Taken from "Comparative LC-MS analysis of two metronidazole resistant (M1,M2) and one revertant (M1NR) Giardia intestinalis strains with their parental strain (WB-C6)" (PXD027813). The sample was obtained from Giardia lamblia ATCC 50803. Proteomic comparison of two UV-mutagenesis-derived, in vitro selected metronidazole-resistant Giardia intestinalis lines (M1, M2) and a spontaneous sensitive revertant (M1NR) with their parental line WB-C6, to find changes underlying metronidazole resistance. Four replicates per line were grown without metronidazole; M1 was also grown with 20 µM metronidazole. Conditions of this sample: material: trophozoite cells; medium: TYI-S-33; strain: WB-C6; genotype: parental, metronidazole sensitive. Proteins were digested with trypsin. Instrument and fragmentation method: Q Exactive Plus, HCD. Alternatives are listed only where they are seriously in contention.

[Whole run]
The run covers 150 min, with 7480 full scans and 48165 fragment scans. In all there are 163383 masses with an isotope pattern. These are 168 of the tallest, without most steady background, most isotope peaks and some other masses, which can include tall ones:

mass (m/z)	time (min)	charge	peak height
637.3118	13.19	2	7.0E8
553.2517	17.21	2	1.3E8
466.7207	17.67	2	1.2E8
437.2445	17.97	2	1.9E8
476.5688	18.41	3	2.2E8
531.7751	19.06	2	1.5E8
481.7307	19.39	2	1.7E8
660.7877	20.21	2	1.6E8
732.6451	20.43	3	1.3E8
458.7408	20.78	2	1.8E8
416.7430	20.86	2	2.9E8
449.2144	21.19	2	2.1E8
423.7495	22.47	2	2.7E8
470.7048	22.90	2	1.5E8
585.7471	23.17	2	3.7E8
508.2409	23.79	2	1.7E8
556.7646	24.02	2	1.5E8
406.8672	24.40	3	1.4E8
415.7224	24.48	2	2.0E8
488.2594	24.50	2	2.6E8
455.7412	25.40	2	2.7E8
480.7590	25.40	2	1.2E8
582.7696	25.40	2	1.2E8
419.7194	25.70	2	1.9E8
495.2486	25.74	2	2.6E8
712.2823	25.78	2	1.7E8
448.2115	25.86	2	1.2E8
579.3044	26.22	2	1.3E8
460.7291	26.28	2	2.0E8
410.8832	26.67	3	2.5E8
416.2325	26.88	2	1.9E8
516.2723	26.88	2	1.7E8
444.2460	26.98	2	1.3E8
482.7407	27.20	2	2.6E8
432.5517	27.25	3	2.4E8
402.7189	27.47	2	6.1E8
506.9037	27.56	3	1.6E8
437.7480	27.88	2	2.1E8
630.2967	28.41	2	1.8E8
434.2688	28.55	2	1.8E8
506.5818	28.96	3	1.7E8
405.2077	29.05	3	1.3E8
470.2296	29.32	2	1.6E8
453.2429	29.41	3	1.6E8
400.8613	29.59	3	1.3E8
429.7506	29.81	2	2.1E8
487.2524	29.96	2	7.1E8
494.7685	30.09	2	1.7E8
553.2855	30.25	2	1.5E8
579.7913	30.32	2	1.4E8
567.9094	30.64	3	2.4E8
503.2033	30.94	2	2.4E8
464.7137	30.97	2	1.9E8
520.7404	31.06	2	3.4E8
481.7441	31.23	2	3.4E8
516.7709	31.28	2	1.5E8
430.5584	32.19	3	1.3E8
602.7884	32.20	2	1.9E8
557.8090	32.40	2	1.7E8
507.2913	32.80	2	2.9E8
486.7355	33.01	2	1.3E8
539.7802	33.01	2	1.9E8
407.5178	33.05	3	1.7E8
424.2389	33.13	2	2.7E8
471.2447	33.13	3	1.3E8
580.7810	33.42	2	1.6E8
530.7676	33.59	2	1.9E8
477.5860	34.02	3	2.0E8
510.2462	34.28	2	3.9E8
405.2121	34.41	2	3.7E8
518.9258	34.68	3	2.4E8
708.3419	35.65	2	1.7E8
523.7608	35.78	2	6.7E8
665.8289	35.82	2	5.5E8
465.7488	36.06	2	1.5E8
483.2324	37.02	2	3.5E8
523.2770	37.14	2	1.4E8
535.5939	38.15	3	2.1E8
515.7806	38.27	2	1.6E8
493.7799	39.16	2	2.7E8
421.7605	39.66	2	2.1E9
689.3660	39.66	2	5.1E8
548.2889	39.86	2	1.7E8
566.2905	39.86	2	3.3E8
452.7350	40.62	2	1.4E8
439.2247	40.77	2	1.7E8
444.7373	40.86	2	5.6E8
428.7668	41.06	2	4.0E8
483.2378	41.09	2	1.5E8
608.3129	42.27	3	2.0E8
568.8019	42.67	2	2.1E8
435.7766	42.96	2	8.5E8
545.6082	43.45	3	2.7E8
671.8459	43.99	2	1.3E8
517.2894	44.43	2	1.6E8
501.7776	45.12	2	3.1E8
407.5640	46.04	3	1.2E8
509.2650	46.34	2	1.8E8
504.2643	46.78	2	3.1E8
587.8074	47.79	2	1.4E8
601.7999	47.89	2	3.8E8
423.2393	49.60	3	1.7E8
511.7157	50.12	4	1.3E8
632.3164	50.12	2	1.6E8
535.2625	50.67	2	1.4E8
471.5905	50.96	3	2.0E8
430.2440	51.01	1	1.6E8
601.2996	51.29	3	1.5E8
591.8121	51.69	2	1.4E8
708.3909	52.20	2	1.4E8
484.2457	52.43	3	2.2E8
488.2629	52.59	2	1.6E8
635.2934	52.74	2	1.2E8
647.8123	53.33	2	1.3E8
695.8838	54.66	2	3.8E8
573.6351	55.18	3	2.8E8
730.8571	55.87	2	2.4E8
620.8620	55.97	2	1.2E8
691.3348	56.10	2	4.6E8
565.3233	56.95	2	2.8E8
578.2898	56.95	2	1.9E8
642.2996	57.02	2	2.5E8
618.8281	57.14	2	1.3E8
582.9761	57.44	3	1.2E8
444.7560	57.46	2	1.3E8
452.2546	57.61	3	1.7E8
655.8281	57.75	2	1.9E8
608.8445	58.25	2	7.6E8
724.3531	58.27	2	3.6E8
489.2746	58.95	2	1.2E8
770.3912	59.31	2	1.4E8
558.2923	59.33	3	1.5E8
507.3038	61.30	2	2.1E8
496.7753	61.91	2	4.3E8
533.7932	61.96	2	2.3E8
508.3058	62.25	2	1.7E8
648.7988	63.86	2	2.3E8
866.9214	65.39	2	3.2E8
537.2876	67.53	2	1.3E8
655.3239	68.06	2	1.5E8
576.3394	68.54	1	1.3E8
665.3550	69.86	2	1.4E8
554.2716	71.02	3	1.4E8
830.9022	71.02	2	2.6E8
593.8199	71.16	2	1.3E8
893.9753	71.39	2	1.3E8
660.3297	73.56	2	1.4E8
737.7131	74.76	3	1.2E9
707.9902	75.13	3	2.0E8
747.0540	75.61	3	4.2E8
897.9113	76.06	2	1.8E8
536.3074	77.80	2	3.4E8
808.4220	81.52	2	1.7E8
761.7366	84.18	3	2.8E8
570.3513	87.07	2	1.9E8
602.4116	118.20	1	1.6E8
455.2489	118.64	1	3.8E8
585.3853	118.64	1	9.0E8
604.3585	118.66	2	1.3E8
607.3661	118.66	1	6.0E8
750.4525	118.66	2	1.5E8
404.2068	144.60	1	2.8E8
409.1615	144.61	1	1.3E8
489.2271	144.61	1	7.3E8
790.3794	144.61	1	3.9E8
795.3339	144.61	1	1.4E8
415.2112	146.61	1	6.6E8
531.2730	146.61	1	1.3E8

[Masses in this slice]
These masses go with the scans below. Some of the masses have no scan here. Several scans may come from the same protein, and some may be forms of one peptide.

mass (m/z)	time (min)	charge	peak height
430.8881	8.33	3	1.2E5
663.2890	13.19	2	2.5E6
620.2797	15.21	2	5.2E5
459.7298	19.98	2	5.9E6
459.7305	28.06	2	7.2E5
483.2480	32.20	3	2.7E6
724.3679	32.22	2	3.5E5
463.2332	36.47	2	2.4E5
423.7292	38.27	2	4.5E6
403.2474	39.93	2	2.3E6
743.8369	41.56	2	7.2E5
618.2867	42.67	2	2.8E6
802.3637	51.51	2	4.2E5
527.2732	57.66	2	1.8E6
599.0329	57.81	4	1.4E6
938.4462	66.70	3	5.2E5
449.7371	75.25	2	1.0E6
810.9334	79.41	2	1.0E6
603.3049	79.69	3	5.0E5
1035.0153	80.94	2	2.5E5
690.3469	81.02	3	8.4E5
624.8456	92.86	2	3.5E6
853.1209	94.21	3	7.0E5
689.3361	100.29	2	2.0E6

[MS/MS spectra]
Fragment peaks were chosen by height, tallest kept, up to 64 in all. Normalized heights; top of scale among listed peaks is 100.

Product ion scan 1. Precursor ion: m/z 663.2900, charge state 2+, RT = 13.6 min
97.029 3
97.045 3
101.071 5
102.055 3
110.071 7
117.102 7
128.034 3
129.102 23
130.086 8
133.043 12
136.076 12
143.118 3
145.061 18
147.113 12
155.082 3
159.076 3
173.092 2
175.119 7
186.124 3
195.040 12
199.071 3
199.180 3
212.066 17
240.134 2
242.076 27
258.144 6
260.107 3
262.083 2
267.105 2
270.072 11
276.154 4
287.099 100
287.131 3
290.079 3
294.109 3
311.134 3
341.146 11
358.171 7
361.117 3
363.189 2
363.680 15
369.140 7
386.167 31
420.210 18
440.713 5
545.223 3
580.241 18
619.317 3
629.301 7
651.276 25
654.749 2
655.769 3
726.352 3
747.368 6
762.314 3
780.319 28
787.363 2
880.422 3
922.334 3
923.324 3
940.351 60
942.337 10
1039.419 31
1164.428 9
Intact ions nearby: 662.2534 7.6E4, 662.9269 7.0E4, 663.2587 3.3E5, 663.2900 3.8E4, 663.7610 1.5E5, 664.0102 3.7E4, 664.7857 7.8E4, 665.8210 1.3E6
Sequences that fit: {"YDNADQGTSQAR": "90%"}
Ions assigned: 136.076 is immonium Y, 175.119 is y1, 747.368 is y7, 101.071 is immonium Q, 619.317 is y6

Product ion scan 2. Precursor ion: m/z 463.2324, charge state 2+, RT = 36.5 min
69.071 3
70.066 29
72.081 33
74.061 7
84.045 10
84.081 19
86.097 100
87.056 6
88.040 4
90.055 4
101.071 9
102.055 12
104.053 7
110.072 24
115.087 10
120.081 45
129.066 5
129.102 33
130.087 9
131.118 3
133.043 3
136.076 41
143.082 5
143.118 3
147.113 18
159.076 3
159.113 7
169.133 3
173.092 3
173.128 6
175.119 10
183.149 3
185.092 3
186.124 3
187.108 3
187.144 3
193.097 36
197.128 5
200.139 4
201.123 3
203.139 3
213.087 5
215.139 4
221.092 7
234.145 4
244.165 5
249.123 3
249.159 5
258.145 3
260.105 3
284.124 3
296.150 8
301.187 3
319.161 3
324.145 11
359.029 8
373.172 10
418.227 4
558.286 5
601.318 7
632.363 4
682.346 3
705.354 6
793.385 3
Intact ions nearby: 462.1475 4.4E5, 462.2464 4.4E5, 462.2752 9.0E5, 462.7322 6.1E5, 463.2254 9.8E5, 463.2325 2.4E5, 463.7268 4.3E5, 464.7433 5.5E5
Sequences that fit: unidentified

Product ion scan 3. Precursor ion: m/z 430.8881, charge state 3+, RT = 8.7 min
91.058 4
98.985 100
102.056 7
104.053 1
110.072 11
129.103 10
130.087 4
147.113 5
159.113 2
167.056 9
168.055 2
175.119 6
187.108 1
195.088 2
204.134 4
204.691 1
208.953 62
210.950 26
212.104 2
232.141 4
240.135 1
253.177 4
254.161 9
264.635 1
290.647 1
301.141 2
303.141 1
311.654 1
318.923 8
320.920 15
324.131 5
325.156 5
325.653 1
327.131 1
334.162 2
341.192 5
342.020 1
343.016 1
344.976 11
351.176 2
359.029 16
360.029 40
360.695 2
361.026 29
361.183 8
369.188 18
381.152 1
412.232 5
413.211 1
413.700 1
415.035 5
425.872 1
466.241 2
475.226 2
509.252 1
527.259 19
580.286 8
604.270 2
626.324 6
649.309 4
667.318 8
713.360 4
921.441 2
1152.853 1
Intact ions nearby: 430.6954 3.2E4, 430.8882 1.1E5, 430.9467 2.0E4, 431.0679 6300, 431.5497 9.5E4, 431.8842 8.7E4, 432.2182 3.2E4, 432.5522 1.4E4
Sequences that fit: no reliable match
Several fragments fit a peptide of similar m/z: RPDPNSVDAHGK, charge 3, m/z 431.55; its peaks: 147.113 is y1, 204.134 is y2, 254.161 is b2, 341.192 is y3, 369.188 is b3, 412.232 is y4, 466.241 is b4, 527.259 is y5, 580.286 is b5, 626.324 is y6, 667.318 is b6, 713.360 is y7

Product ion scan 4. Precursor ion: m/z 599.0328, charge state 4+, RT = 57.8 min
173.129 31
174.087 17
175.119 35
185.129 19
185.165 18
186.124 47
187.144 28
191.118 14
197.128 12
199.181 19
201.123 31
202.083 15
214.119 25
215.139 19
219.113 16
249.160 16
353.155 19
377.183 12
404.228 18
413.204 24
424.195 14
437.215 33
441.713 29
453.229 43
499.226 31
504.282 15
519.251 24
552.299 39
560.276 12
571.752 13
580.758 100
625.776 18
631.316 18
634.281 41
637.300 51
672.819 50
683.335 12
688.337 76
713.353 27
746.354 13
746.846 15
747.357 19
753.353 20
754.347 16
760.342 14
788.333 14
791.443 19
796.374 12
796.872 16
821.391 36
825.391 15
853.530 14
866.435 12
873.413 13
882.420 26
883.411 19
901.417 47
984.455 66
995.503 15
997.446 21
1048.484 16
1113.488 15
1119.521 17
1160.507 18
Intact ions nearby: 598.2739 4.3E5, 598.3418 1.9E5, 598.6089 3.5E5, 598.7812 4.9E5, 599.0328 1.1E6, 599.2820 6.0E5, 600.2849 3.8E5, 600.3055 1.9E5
Sequences that fit: {"LGNSHSTGFFAIYDGHGGQEAAR at M+1": "99%"}
Ions assigned: 580.758 is y11²⁺, 688.337 is y7, 637.300 is y12²⁺, 672.819 is y13²⁺, 901.417 is b9, 175.119 is y1, 499.226 is y10²⁺, 441.713 is y9²⁺, 882.420 is y9, 413.204 is y8²⁺, 997.446 is y10, 185.129 is int(AI), 883.411 is b9-H2O, 1160.507 is y11, 631.316 is y6, 174.087 is int(NS-CO), 1119.521 is b11, 219.113 is int(FA), 1048.484 is b10, 754.347 is b8, 825.391 is y8, 746.846 is b14-H2O²⁺, 202.083 is int(NS), 191.118 is int(FA-CO), 760.342 is y22³⁺, 571.752 is y11-H2O²⁺, 746.354 is y14²⁺

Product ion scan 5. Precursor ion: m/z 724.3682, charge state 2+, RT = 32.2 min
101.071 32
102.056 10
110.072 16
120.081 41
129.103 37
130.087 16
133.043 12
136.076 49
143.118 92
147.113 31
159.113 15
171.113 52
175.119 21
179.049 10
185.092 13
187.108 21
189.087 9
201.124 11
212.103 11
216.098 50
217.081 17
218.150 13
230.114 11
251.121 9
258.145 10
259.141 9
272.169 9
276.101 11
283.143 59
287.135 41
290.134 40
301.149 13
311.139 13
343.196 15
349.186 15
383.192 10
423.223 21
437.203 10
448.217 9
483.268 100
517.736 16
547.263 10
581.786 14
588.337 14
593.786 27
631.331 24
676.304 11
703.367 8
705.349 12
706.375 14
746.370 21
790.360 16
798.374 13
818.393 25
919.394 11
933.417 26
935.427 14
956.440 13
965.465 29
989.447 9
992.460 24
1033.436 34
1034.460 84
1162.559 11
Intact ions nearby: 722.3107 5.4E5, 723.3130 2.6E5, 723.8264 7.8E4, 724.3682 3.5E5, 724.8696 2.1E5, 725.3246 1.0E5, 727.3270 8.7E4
Sequences that fit: {"SVVGIGHAEDPNPR": "99%"}
Ions assigned: 483.268 is y4, 965.465 is b10, 992.460 is y9, 187.108 is b2, 175.119 is y1, 110.072 is immonium H, 159.113 is a2, 343.196 is b4, 935.427 is y8, 581.786 is y11²⁺, 798.374 is y7, 1162.559 is y11, 102.056 is immonium E, 272.169 is y2

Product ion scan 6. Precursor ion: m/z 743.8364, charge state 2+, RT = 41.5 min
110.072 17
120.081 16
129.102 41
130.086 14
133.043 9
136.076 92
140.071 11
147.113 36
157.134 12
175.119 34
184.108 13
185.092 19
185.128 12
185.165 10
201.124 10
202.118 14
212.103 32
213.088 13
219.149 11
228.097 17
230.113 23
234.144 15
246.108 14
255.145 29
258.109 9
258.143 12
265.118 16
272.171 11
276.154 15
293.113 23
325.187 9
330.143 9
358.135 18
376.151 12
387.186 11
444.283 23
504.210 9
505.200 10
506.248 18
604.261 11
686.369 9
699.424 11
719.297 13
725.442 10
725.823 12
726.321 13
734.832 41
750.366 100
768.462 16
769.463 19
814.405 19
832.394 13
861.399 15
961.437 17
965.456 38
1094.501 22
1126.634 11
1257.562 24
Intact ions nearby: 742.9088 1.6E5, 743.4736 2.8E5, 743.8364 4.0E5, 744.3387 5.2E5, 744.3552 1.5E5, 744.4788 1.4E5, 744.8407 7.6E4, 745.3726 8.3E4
Sequences that fit: {"QTYESQPFTEEK": "98%"}
Ions assigned: 750.366 is y6, 136.076 is immonium Y, 129.102 is y1-H2O, 734.832 is parent-H2O²⁺, 965.456 is y8, 147.113 is y1, 212.103 is b2-H2O, 1257.562 is y10, 230.113 is b2, 293.113 is int(YE), 1094.501 is y9, 506.248 is y4, 120.081 is immonium F, 265.118 is int(TY), 861.399 is y7-NH3, 276.154 is y2, 202.118 is a2, 130.086 is y1-NH3, 719.297 is b6-H2O, 213.088 is b2-NH3, 258.143 is y2-H2O, 376.151 is b3-NH3, 387.186 is y3-H2O, 604.261 is int(PFTEE), 504.210 is b4-H2O

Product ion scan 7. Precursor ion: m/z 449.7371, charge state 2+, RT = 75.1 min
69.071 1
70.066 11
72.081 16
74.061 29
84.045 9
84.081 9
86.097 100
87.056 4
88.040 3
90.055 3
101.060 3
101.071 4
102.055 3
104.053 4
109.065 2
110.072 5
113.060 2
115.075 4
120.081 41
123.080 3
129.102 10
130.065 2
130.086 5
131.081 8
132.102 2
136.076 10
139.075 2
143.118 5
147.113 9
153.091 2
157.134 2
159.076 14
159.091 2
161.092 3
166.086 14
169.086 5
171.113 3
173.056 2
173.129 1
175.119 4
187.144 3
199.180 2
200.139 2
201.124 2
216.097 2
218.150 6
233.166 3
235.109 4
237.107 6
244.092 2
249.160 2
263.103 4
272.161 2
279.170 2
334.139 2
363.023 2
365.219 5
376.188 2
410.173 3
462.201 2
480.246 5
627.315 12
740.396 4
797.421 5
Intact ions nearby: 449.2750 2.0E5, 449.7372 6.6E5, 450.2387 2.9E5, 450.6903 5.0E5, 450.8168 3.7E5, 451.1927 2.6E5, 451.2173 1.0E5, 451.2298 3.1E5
Sequences that fit: {"TGLFDFAK": "99%"}
Ions assigned: 86.097 is immonium L/I, 120.081 is immonium F, 74.061 is a1, 159.076 is b2, 627.315 is y5, 129.102 is y1-H2O, 147.113 is y1, 84.081 is immonium K-NH3, 131.081 is a2, 218.150 is y2, 480.246 is y4, 365.219 is y3, 797.421 is y7, 130.086 is y1-NH3, 143.118 is int(GL-CO), 235.109 is int(FD-CO), 263.103 is int(FD), 740.396 is y6, 171.113 is int(GL), 88.040 is immonium D, 410.173 is int(FDF), 201.124 is y2-NH3, 200.139 is y2-H2O, 272.161 is b3, 334.139 is int(DFA), 376.188 is int(LFD)

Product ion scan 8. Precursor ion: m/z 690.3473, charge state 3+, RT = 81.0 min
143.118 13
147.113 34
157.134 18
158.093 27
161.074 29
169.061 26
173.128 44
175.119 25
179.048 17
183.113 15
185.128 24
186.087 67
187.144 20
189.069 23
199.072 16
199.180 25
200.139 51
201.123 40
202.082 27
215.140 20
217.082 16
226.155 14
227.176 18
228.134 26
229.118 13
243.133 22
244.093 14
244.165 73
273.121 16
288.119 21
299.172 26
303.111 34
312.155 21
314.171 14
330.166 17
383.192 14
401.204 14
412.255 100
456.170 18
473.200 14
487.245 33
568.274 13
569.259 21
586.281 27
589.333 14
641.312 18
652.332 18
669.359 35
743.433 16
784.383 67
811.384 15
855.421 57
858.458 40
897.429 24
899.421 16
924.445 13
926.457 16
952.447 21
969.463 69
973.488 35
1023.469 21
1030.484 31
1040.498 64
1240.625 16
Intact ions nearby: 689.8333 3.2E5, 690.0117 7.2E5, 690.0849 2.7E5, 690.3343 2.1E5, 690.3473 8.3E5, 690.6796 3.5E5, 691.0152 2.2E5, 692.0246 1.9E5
Sequences that fit: {"ANSEAILESLANADQEPAPK at M+1": "99%"}
Ions assigned: 412.255 is y4, 244.165 is y2, 969.463 is y9, 186.087 is b2, 784.383 is y7, 1040.498 is y10, 855.421 is y8, 173.128 is int(SL-CO), 201.123 is int(SL), 669.359 is y6, 147.113 is y1, 202.082 is int(NS), 158.093 is a2, 586.281 is b6, 169.061 is b2-NH3, 299.172 is int(LAN), 199.180 is int(IL-CO), 185.128 is int(AI), 897.429 is b9-H2O, 243.133 is int(LE), 1023.469 is y10-NH3, 569.259 is b6-NH3, 288.119 is int(SEA), 312.155 is int(LES-H2O), 215.140 is int(LE-CO), 456.170 is b5-NH3, 652.332 is y6-NH3, 157.134 is int(AI-CO), 227.176 is int(IL), 330.166 is int(LES), 217.082 is int(SE), 199.072 is int(SE-H2O), 273.121 is b3, 1240.625 is y12, 811.384 is b8-NH3, 183.113 is int(SL-H2O), 244.093 is int(DQ), 314.171 is int(EAI), 473.200 is b5, 401.204 is int(SEAI), 226.155 is y2-H2O, 568.274 is b6-H2O

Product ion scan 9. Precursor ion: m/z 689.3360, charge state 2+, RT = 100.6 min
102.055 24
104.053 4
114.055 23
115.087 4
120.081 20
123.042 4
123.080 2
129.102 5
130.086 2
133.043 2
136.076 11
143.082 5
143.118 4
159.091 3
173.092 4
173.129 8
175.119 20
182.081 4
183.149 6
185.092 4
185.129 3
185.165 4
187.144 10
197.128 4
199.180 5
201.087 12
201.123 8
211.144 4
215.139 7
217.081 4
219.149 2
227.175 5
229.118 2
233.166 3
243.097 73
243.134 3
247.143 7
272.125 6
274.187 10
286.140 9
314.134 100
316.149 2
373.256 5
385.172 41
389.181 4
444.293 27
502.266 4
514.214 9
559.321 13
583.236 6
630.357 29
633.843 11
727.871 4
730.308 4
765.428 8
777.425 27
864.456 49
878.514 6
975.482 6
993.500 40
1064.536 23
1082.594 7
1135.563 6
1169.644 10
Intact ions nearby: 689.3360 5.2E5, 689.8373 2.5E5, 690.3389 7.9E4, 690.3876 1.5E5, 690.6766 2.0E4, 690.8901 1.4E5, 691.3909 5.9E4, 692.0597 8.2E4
Sequences that fit: {"[+42.0106]-AEAAESFADAVVR": "99%"}
Ions assigned: 314.134 is b3, 243.097 is b2, 864.456 is y8, 385.172 is b4, 993.500 is y9, 630.357 is y6, 777.425 is y7, 444.293 is y4, 102.055 is immonium E, 114.055 is b1, 1064.536 is y10, 175.119 is y1, 120.081 is immonium F, 559.321 is y5, 201.087 is int(EA), 274.187 is y2, 514.214 is b5, 286.140 is a3, 975.482 is y9-H2O, 272.125 is int(EAA), 583.236 is b6-H2O, 373.256 is y3, 143.082 is int(AA), 173.092 is int(EA-CO), 115.087 is int(AA-CO), 217.081 is int(ES), 730.308 is b7-H2O

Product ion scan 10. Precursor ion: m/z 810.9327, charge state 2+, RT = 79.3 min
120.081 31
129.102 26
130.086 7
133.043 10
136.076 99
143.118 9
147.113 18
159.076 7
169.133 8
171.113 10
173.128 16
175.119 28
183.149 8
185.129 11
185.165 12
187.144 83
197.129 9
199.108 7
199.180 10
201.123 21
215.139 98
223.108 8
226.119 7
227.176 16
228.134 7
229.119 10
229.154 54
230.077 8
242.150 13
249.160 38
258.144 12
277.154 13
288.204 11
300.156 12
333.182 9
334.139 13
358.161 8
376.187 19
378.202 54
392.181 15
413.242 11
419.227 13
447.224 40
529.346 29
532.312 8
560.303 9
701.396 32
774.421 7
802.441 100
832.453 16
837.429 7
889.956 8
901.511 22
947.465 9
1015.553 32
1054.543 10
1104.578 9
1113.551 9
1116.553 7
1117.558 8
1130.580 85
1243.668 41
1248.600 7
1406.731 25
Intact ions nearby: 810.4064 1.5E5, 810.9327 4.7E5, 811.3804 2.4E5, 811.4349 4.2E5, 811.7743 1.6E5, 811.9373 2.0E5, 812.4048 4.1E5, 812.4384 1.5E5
Sequences that fit: {"TLYIDNVTGDQILR": "99%"}
Ions assigned: 802.441 is y7, 136.076 is immonium Y, 215.139 is b2, 1130.580 is y10, 187.144 is a2, 378.202 is b3, 1243.668 is y11, 249.160 is int(LY-CO), 1015.553 is y9, 701.396 is y6, 529.346 is y4, 175.119 is y1, 1406.731 is y12, 901.511 is y8, 201.123 is int(VT), 227.176 is int(IL), 173.128 is int(VT-CO), 392.181 is int(YID), 242.150 is int(QI), 277.154 is int(LY), 258.144 is int(VTG), 288.204 is y2, 199.180 is int(IL-CO), 229.119 is int(ID), 1113.551 is y10-NH3, 197.129 is b2-H2O, 230.077 is int(DN), 159.076 is int(TG)

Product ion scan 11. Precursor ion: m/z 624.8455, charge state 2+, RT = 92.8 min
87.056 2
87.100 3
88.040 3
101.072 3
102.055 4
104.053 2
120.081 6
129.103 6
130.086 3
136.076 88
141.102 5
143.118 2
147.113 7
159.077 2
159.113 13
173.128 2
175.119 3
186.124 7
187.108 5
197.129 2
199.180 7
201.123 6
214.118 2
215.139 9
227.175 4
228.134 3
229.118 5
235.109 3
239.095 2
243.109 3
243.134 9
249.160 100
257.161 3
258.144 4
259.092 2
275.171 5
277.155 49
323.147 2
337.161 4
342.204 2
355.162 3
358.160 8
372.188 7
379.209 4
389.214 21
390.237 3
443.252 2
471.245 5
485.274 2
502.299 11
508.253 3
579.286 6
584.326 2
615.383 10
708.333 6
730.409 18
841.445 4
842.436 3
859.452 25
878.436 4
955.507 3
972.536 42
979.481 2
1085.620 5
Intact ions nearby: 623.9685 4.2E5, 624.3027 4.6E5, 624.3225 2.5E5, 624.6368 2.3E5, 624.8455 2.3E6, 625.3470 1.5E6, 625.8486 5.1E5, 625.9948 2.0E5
Sequences that fit: {"YLLEDLLNQK": "99%"}
Ions assigned: 249.160 is a2, 136.076 is immonium Y, 277.155 is b2, 972.536 is y8, 859.452 is y7, 389.214 is y3, 730.409 is y6, 502.299 is y4, 615.383 is y5, 215.139 is int(LE-CO), 243.134 is int(LE), 358.160 is int(LED), 372.188 is y3-NH3, 199.180 is int(LL-CO), 147.113 is y1, 201.123 is int(DL-CO), 129.103 is y1-H2O, 275.171 is y2, 229.118 is int(DL), 1085.620 is y9, 471.245 is int(LLED), 841.445 is y7-H2O, 102.055 is immonium E, 227.175 is int(LL), 258.144 is y2-NH3, 243.109 is int(NQ), 257.161 is y2-H2O, 130.086 is y1-NH3, 955.507 is y8-NH3, 390.237 is b3, 88.040 is immonium D, 228.134 is int(LN), 101.072 is immonium Q, 87.056 is immonium N, 485.274 is y4-NH3, 342.204 is int(DLL)

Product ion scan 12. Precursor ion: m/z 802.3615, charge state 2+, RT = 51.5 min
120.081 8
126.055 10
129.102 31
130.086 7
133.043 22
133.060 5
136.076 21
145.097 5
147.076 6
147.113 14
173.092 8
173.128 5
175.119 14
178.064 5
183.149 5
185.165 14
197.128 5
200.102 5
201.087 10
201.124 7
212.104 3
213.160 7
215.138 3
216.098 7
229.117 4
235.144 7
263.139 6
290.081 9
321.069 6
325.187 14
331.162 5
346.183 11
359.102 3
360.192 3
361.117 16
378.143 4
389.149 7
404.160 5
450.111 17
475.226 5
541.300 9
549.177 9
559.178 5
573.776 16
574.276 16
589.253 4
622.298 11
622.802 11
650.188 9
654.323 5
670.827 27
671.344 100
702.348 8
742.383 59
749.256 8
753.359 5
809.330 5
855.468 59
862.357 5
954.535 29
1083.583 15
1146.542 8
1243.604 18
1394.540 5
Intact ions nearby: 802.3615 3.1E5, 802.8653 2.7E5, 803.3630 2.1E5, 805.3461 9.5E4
Sequences that fit: {"AEC[+57.0215]C[+57.0215]EVLAPVEGNR": "99%"}
Ions assigned: 671.344 is y6, 742.383 is y7, 855.468 is y8, 954.535 is y9, 133.043 is immonium C(cam), 1243.604 is y11, 450.111 is int(EC[+57.0215]C[+57.0215]), 361.117 is b3, 1083.583 is y10, 185.165 is int(VL-CO), 175.119 is y1, 346.183 is y3, 622.802 is y11²⁺ iso1, 622.298 is y11²⁺, 201.087 is b2, 650.188 is b5, 549.177 is int(C[+57.0215]C[+57.0215]EV), 290.081 is int(EC[+57.0215]), 173.092 is a2, 749.256 is b6, 213.160 is int(VL), 389.149 is int(C[+57.0215]EV), 201.124 is int(EV-CO), 321.069 is int(C[+57.0215]C[+57.0215]), 475.226 is y4, 654.323 is y6-NH3, 197.128 is int(PV), 229.117 is int(EV)

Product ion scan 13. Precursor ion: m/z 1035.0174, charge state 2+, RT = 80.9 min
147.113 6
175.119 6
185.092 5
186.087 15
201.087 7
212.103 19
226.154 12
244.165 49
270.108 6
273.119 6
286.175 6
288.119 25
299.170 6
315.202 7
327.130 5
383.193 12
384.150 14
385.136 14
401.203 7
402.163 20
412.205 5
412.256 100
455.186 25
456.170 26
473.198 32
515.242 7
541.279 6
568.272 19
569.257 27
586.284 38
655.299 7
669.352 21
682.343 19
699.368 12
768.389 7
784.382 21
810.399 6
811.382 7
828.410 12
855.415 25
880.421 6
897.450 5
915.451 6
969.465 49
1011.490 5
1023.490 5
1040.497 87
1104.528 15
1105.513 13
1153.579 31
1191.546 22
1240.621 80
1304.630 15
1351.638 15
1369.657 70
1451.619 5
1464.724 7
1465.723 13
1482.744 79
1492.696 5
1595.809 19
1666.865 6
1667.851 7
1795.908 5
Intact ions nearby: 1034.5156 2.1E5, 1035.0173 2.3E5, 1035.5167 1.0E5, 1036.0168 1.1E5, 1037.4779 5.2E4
Sequences that fit: {"ANSEAILESLANADQEPAPK at M+1": "99%"}
Ions assigned: 412.256 is y4, 1040.497 is y10, 1240.621 is y12, 1482.744 is y14, 1369.657 is y13, 244.165 is y2, 969.465 is y9, 586.284 is b6, 473.198 is b5, 1153.579 is y11, 569.257 is b6-NH3, 456.170 is b5-NH3, 455.186 is b5-H2O, 855.415 is y8, 288.119 is int(SEA), 669.352 is y6, 784.382 is y7, 402.163 is b4, 682.343 is b7-NH3, 1595.809 is y15, 568.272 is b6-H2O, 186.087 is b2, 1351.638 is y13-H2O, 384.150 is b4-H2O, 385.136 is b4-NH3, 1465.723 is y14-NH3, 699.368 is b7, 828.410 is b8, 226.154 is y2-H2O, 401.203 is int(SEAI), 811.382 is b8-NH3, 315.202 is y3, 1464.724 is y14-H2O, 201.087 is int(EA), 273.119 is b3, 270.108 is int(SEA-H2O), 1666.865 is y16, 299.170 is int(LAN), 915.451 is b9, 147.113 is y1, 810.399 is b8-H2O, 1011.490 is b10-NH3, 1795.908 is y17

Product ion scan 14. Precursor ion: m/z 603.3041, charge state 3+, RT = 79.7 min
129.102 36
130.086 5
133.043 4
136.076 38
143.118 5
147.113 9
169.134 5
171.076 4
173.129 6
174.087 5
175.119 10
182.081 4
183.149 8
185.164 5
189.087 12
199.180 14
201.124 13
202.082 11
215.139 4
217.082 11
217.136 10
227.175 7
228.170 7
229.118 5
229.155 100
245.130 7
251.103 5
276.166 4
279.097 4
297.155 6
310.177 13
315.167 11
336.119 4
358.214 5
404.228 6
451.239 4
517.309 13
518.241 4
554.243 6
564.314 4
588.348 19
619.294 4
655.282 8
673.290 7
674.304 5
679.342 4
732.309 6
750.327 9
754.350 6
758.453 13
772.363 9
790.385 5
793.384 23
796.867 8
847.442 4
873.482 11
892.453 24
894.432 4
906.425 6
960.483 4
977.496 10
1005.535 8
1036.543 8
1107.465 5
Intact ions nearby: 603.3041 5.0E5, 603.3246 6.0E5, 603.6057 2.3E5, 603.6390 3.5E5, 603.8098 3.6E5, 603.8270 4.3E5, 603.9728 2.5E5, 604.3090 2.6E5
Sequences that fit: {"HTAFDTVYDGLALQTR": "99%"}
Ions assigned: 136.076 is immonium Y, 588.348 is y5, 517.309 is y4, 758.453 is y7, 873.482 is y8, 175.119 is y1, 772.363 is b7, 655.282 is b6-H2O, 1036.543 is y9, 673.290 is b6, 404.228 is y3, 554.243 is b10²⁺, 754.350 is b7-H2O, 1107.465 is b10, 276.166 is y2, 336.119 is int(YDG)

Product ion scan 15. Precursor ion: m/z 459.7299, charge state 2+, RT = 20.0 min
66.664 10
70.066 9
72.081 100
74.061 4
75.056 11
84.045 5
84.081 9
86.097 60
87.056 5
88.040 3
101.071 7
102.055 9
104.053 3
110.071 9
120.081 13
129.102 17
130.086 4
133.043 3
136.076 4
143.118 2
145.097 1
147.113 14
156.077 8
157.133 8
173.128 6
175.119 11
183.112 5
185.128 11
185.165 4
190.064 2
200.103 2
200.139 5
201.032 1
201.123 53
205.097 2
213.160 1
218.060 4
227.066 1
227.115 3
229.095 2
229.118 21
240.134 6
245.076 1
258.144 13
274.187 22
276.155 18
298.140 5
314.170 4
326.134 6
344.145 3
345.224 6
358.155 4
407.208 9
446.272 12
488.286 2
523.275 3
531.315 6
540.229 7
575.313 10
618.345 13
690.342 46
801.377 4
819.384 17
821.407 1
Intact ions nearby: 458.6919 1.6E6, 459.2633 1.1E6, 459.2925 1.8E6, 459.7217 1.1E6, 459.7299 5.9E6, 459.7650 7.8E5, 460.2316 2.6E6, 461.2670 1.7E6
Sequences that fit: {"VEDETGIR": "99%"}
Ions assigned: 72.081 is immonium V, 86.097 is immonium L/I, 201.123 is a2, 690.342 is y6, 229.118 is b2, 819.384 is y7, 446.272 is y4, 175.119 is y1, 575.313 is y5, 102.055 is immonium E, 326.134 is b3-H2O, 345.224 is y3, 84.045 is immonium E-H2O, 801.377 is y7-H2O, 74.061 is immonium T, 88.040 is immonium D, 344.145 is b3, 227.066 is int(ED-H2O), 245.076 is int(ED)

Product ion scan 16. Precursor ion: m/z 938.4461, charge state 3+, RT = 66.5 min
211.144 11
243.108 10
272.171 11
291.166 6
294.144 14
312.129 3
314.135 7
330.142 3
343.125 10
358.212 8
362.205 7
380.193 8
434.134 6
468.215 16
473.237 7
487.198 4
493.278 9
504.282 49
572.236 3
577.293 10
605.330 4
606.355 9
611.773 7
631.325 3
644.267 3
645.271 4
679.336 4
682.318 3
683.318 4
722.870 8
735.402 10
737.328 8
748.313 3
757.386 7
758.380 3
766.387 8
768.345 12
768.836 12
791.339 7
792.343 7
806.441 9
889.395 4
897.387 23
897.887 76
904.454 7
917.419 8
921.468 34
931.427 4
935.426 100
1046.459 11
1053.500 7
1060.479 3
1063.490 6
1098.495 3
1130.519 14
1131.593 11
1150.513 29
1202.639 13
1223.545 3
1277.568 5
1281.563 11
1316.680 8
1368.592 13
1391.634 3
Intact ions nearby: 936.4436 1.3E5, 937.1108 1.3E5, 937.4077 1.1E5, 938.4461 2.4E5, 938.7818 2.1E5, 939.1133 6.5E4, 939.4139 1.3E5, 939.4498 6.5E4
Sequences that fit: {"LEHLLEADPLANQSMSQPTC[+57.0215]SQAGSK at M+1": "99%"}
Ions assigned: 935.426 is y9, 921.468 is b8, 1150.513 is y11, 468.215 is y9²⁺, 1202.639 is b11, 1368.592 is y13, 1281.563 is y12, 211.144 is int(PL), 1131.593 is b10, 1046.459 is y10-NH3, 243.108 is int(NQ), 577.293 is y6, 735.402 is b6, 493.278 is b4, 606.355 is b5, 806.441 is b7, 737.328 is y7, 917.419 is y9-H2O, 380.193 is b3, 766.387 is b14²⁺, 722.870 is b13²⁺, 1316.680 is b12, 473.237 is y5-NH3, 757.386 is b14-H2O²⁺, 362.205 is y4, 291.166 is y3, 1063.490 is y10, 889.395 is y17-NH3²⁺, 487.198 is int(QPTC[+57.0215]), 312.129 is int(NQS-H2O), 330.142 is int(NQS)

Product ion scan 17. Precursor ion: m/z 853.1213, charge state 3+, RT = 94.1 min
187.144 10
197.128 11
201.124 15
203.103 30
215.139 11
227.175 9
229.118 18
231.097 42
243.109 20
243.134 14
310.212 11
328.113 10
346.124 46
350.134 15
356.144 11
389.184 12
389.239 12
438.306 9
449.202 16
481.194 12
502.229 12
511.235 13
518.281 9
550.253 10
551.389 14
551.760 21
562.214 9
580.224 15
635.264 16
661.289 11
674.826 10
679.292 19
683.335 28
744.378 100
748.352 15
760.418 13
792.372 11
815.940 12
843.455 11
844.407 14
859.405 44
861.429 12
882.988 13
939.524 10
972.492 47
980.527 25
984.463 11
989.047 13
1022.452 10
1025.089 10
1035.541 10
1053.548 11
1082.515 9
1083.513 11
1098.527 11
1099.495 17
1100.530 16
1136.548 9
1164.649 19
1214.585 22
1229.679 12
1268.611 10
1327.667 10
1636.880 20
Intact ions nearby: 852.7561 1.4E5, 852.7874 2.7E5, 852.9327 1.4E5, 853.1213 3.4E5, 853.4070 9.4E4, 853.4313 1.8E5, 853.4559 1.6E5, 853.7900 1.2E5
Sequences that fit: {"TEDYAVIKPVLLNQLDPEELEK at M+1": "99%"}
Ions assigned: 744.378 is y6, 972.492 is y8, 346.124 is b3, 859.405 is y7, 231.097 is b2, 203.103 is a2, 1214.585 is y10, 243.109 is int(NQ), 1636.880 is y14, 679.292 is b6, 229.118 is int(LD), 1100.530 is y9, 449.202 is int(DYAV), 350.134 is int(DYA), 201.124 is int(LD-CO), 580.224 is b5, 243.134 is int(EL), 882.988 is y15²⁺, 389.239 is y3, 1229.679 is b11, 661.289 is b6-H2O, 197.128 is int(PV), 792.372 is b7, 215.139 is int(EL-CO), 310.212 is int(PVL), 1083.513 is y9-NH3, 356.144 is int(PEE), 939.524 is y16²⁺, 1327.667 is y11, 328.113 is b3-H2O, 227.175 is int(LL), 562.214 is b5-H2O, 518.281 is y4, 438.306 is int(VIKP)

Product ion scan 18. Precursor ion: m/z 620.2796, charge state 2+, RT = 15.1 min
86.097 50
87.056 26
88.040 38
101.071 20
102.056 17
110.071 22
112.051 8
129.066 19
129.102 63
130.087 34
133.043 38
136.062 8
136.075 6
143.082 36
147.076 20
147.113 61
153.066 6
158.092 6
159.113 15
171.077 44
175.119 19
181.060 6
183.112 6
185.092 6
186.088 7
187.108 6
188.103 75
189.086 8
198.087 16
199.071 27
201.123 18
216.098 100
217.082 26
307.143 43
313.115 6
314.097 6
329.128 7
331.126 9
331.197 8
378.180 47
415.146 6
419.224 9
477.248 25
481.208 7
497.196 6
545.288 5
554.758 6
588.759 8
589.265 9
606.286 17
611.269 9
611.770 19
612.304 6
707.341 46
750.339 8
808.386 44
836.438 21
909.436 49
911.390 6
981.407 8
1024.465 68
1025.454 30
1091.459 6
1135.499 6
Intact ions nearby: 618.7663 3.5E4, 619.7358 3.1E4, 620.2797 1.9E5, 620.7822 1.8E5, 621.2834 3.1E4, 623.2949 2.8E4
Sequences that fit: {"NTDTTTEVAC[+57.0215]K": "99%"}
Ions assigned: 216.098 is b2, 188.103 is a2, 1024.465 is y9, 129.102 is y1-H2O, 147.113 is y1, 909.436 is y8, 378.180 is y3, 707.341 is y6, 808.386 is y7, 307.143 is y2, 133.043 is immonium C(cam), 88.040 is immonium D, 130.087 is y1-NH3, 199.071 is b2-NH3, 87.056 is a1, 217.082 is int(TD), 477.248 is y4, 611.770 is parent-NH3²⁺, 102.056 is immonium E, 606.286 is y5, 198.087 is b2-H2O, 589.265 is y5-NH3, 611.269 is parent-H2O²⁺, 331.126 is b3, 189.086 is int(TD-CO), 314.097 is b3-NH3, 415.146 is b4-NH3, 313.115 is b3-H2O

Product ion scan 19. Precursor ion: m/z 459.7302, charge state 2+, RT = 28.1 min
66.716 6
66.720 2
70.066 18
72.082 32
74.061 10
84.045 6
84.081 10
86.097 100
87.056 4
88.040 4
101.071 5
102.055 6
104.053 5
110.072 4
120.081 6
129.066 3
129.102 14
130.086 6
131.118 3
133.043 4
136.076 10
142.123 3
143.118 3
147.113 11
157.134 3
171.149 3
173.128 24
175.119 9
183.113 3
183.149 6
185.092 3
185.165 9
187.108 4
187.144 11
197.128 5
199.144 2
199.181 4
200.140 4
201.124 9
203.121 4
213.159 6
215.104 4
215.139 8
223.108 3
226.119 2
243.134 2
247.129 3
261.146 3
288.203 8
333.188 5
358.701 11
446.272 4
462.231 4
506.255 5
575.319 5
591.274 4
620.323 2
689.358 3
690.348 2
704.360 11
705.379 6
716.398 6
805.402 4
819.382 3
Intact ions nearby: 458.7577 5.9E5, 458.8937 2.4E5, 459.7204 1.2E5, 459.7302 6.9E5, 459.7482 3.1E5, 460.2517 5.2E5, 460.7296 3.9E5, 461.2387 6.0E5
Same precursor as scan 15, but 8 min later. Recurring here: scan 15's y1, y4, y5, y6 and y7.
Sequences that fit: {"VEDETGIR": "99%"}
Ions assigned: 86.097 is immonium L/I, 72.082 is immonium V, 74.061 is immonium T, 175.119 is y1, 201.124 is a2, 288.203 is y2, 102.055 is immonium E, 84.045 is immonium E-H2O, 575.319 is y5, 446.272 is y4, 88.040 is immonium D, 819.382 is y7, 690.348 is y6

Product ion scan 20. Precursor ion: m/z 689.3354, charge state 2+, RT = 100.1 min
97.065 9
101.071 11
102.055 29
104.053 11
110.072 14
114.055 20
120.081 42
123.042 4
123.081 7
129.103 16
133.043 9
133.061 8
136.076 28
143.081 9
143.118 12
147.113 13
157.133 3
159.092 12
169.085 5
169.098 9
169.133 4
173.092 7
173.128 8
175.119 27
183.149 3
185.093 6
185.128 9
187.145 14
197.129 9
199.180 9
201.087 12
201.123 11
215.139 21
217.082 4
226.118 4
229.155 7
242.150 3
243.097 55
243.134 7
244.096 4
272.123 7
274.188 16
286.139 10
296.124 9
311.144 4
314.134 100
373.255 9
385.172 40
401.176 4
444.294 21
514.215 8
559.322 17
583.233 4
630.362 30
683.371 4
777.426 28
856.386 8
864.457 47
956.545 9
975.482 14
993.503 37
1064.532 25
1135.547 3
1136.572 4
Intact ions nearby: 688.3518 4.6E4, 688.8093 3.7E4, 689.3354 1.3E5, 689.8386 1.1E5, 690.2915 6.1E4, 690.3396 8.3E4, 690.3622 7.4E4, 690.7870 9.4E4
The same precursor as scan 9. The peaks in common include that scan's y3, y4, y5, y6, y7, y8, y9 and y10.
Sequences that fit: {"[+42.0106]-AEAAESFADAVVR": "99%"}
Ions assigned: 314.134 is b3, 243.097 is b2, 864.457 is y8, 120.081 is immonium F, 385.172 is b4, 993.503 is y9, 630.362 is y6, 102.055 is immonium E, 777.426 is y7, 175.119 is y1, 1064.532 is y10, 444.294 is y4, 114.055 is b1, 559.322 is y5, 274.188 is y2, 975.482 is y9-H2O, 201.087 is int(EA), 286.139 is a3, 373.255 is y3, 296.124 is b3-H2O, 143.081 is int(AA), 514.215 is b5, 173.092 is int(EA-CO), 272.123 is int(EAA), 583.233 is b6-H2O, 217.082 is int(ES)

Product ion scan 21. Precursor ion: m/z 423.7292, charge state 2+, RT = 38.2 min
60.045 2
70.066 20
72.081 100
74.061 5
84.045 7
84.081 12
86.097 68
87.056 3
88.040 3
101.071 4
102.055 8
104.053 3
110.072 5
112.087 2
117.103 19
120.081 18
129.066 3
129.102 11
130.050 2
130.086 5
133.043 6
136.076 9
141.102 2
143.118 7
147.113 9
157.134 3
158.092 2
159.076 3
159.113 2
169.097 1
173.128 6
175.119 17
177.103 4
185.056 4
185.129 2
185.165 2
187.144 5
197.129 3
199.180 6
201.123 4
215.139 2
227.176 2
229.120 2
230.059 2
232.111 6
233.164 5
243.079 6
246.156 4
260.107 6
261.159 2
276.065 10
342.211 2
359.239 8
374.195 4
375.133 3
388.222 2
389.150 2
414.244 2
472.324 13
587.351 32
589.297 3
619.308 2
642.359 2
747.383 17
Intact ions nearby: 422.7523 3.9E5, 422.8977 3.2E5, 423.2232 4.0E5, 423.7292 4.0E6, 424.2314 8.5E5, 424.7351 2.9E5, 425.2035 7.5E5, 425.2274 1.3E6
Sequences that fit: {"VC[+57.0215]DILAR": "99%"}
Ions assigned: 72.081 is immonium V, 86.097 is immonium L/I, 587.351 is y5, 175.119 is y1, 747.383 is y6, 472.324 is y4, 276.065 is int(C[+57.0215]D), 359.239 is y3, 260.107 is b2, 133.043 is immonium C(cam), 232.111 is a2, 199.180 is int(IL-CO), 201.123 is int(DI-CO), 246.156 is y2, 374.195 is y6²⁺, 375.133 is b3, 157.134 is int(LA-CO), 88.040 is immonium D, 229.120 is int(DI), 342.211 is y3-NH3, 112.087 is immonium R-NH3, 158.092 is y1-NH3, 227.176 is int(IL), 185.129 is int(LA), 389.150 is int(C[+57.0215]DI)

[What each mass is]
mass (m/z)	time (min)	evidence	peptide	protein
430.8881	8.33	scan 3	no label	-
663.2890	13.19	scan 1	YDNADQGTSQAR	Protein transport protein SEC23 (A8B8F4)
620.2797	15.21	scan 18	NTDTTTEVAC[+57.0215]K	Kinase, NEK (A8B2L1)
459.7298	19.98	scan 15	VEDETGIR	Protein transport protein SEC23 (A8B8F4)
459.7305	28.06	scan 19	VEDETGIR	Protein transport protein SEC23 (A8B8F4)
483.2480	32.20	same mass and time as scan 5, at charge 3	SVVGIGHAEDPNPR	Ser/Thr phosphatase 2C (A8B8V6)
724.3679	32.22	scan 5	SVVGIGHAEDPNPR	Ser/Thr phosphatase 2C (A8B8V6)
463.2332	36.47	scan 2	no label	-
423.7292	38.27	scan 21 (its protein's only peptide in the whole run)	VC[+57.0215]DILAR	Uncharacterized protein (A8BS19) (rests on one peptide)
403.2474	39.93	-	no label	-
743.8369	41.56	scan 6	QTYESQPFTEEK	Nucleolar protein, Nop52 (A8BQ33)
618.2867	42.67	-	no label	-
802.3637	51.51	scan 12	AEC[+57.0215]C[+57.0215]EVLAPVEGNR	Kinase, NEK (A8B2L1)
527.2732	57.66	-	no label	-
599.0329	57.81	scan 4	LGNSHSTGFFAIYDGHGGQEAAR at M+1	Ser/Thr phosphatase 2C (A8B8V6)
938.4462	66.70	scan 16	LEHLLEADPLANQSMSQPTC[+57.0215]SQAGSK at M+1	Ser/Thr phosphatase 2C (A8B8V6)
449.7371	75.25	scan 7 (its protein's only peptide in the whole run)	TGLFDFAK	Uncharacterized protein (A8BJB0) (rests on one peptide)
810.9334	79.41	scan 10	TLYIDNVTGDQILR	Protein transport protein SEC23 (A8B8F4)
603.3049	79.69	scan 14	HTAFDTVYDGLALQTR	Nucleolar protein, Nop52 (A8BQ33)
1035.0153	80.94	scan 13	ANSEAILESLANADQEPAPK at M+1	Nucleolar protein, Nop52 (A8BQ33)
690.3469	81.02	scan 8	ANSEAILESLANADQEPAPK at M+1	Nucleolar protein, Nop52 (A8BQ33)
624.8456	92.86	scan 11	YLLEDLLNQK	Ser/Thr phosphatase 2C (A8B8V6)
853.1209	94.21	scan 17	TEDYAVIKPVLLNQLDPEELEK at M+1	Nucleolar protein, Nop52 (A8BQ33)
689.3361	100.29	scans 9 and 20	[+42.0106]-AEAAESFADAVVR	Protein transport protein SEC23 (A8B8F4)

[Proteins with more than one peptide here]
- Scans 1, 9, 10, 15, 19 and 20: 4 peptides of Protein transport protein SEC23 (GL50803_009376, A8B8F4). These scans cover residues 2-22, 564-577 and 791-802 of its 861 residues.
- Scans 4, 5, 11 and 16: 4 peptides of Ser/Thr phosphatase 2C (GL50803_0011740, A8B8V6). These scans cover residues 8-21, 36-58 and 67-102 of its 360 residues.
- Scans 6, 8, 13, 14 and 17: 4 peptides of Nucleolar protein, Nop52 (GL50803_0016658, A8BQ33). These scans cover residues 27-42, 222-233, 400-419 and 472-493 of its 542 residues.
- Scans 12 and 18: 2 peptides of Kinase, NEK (GL50803_0095717, A8B2L1). These scans cover residues 28-38 and 935-948 of its 1025 residues.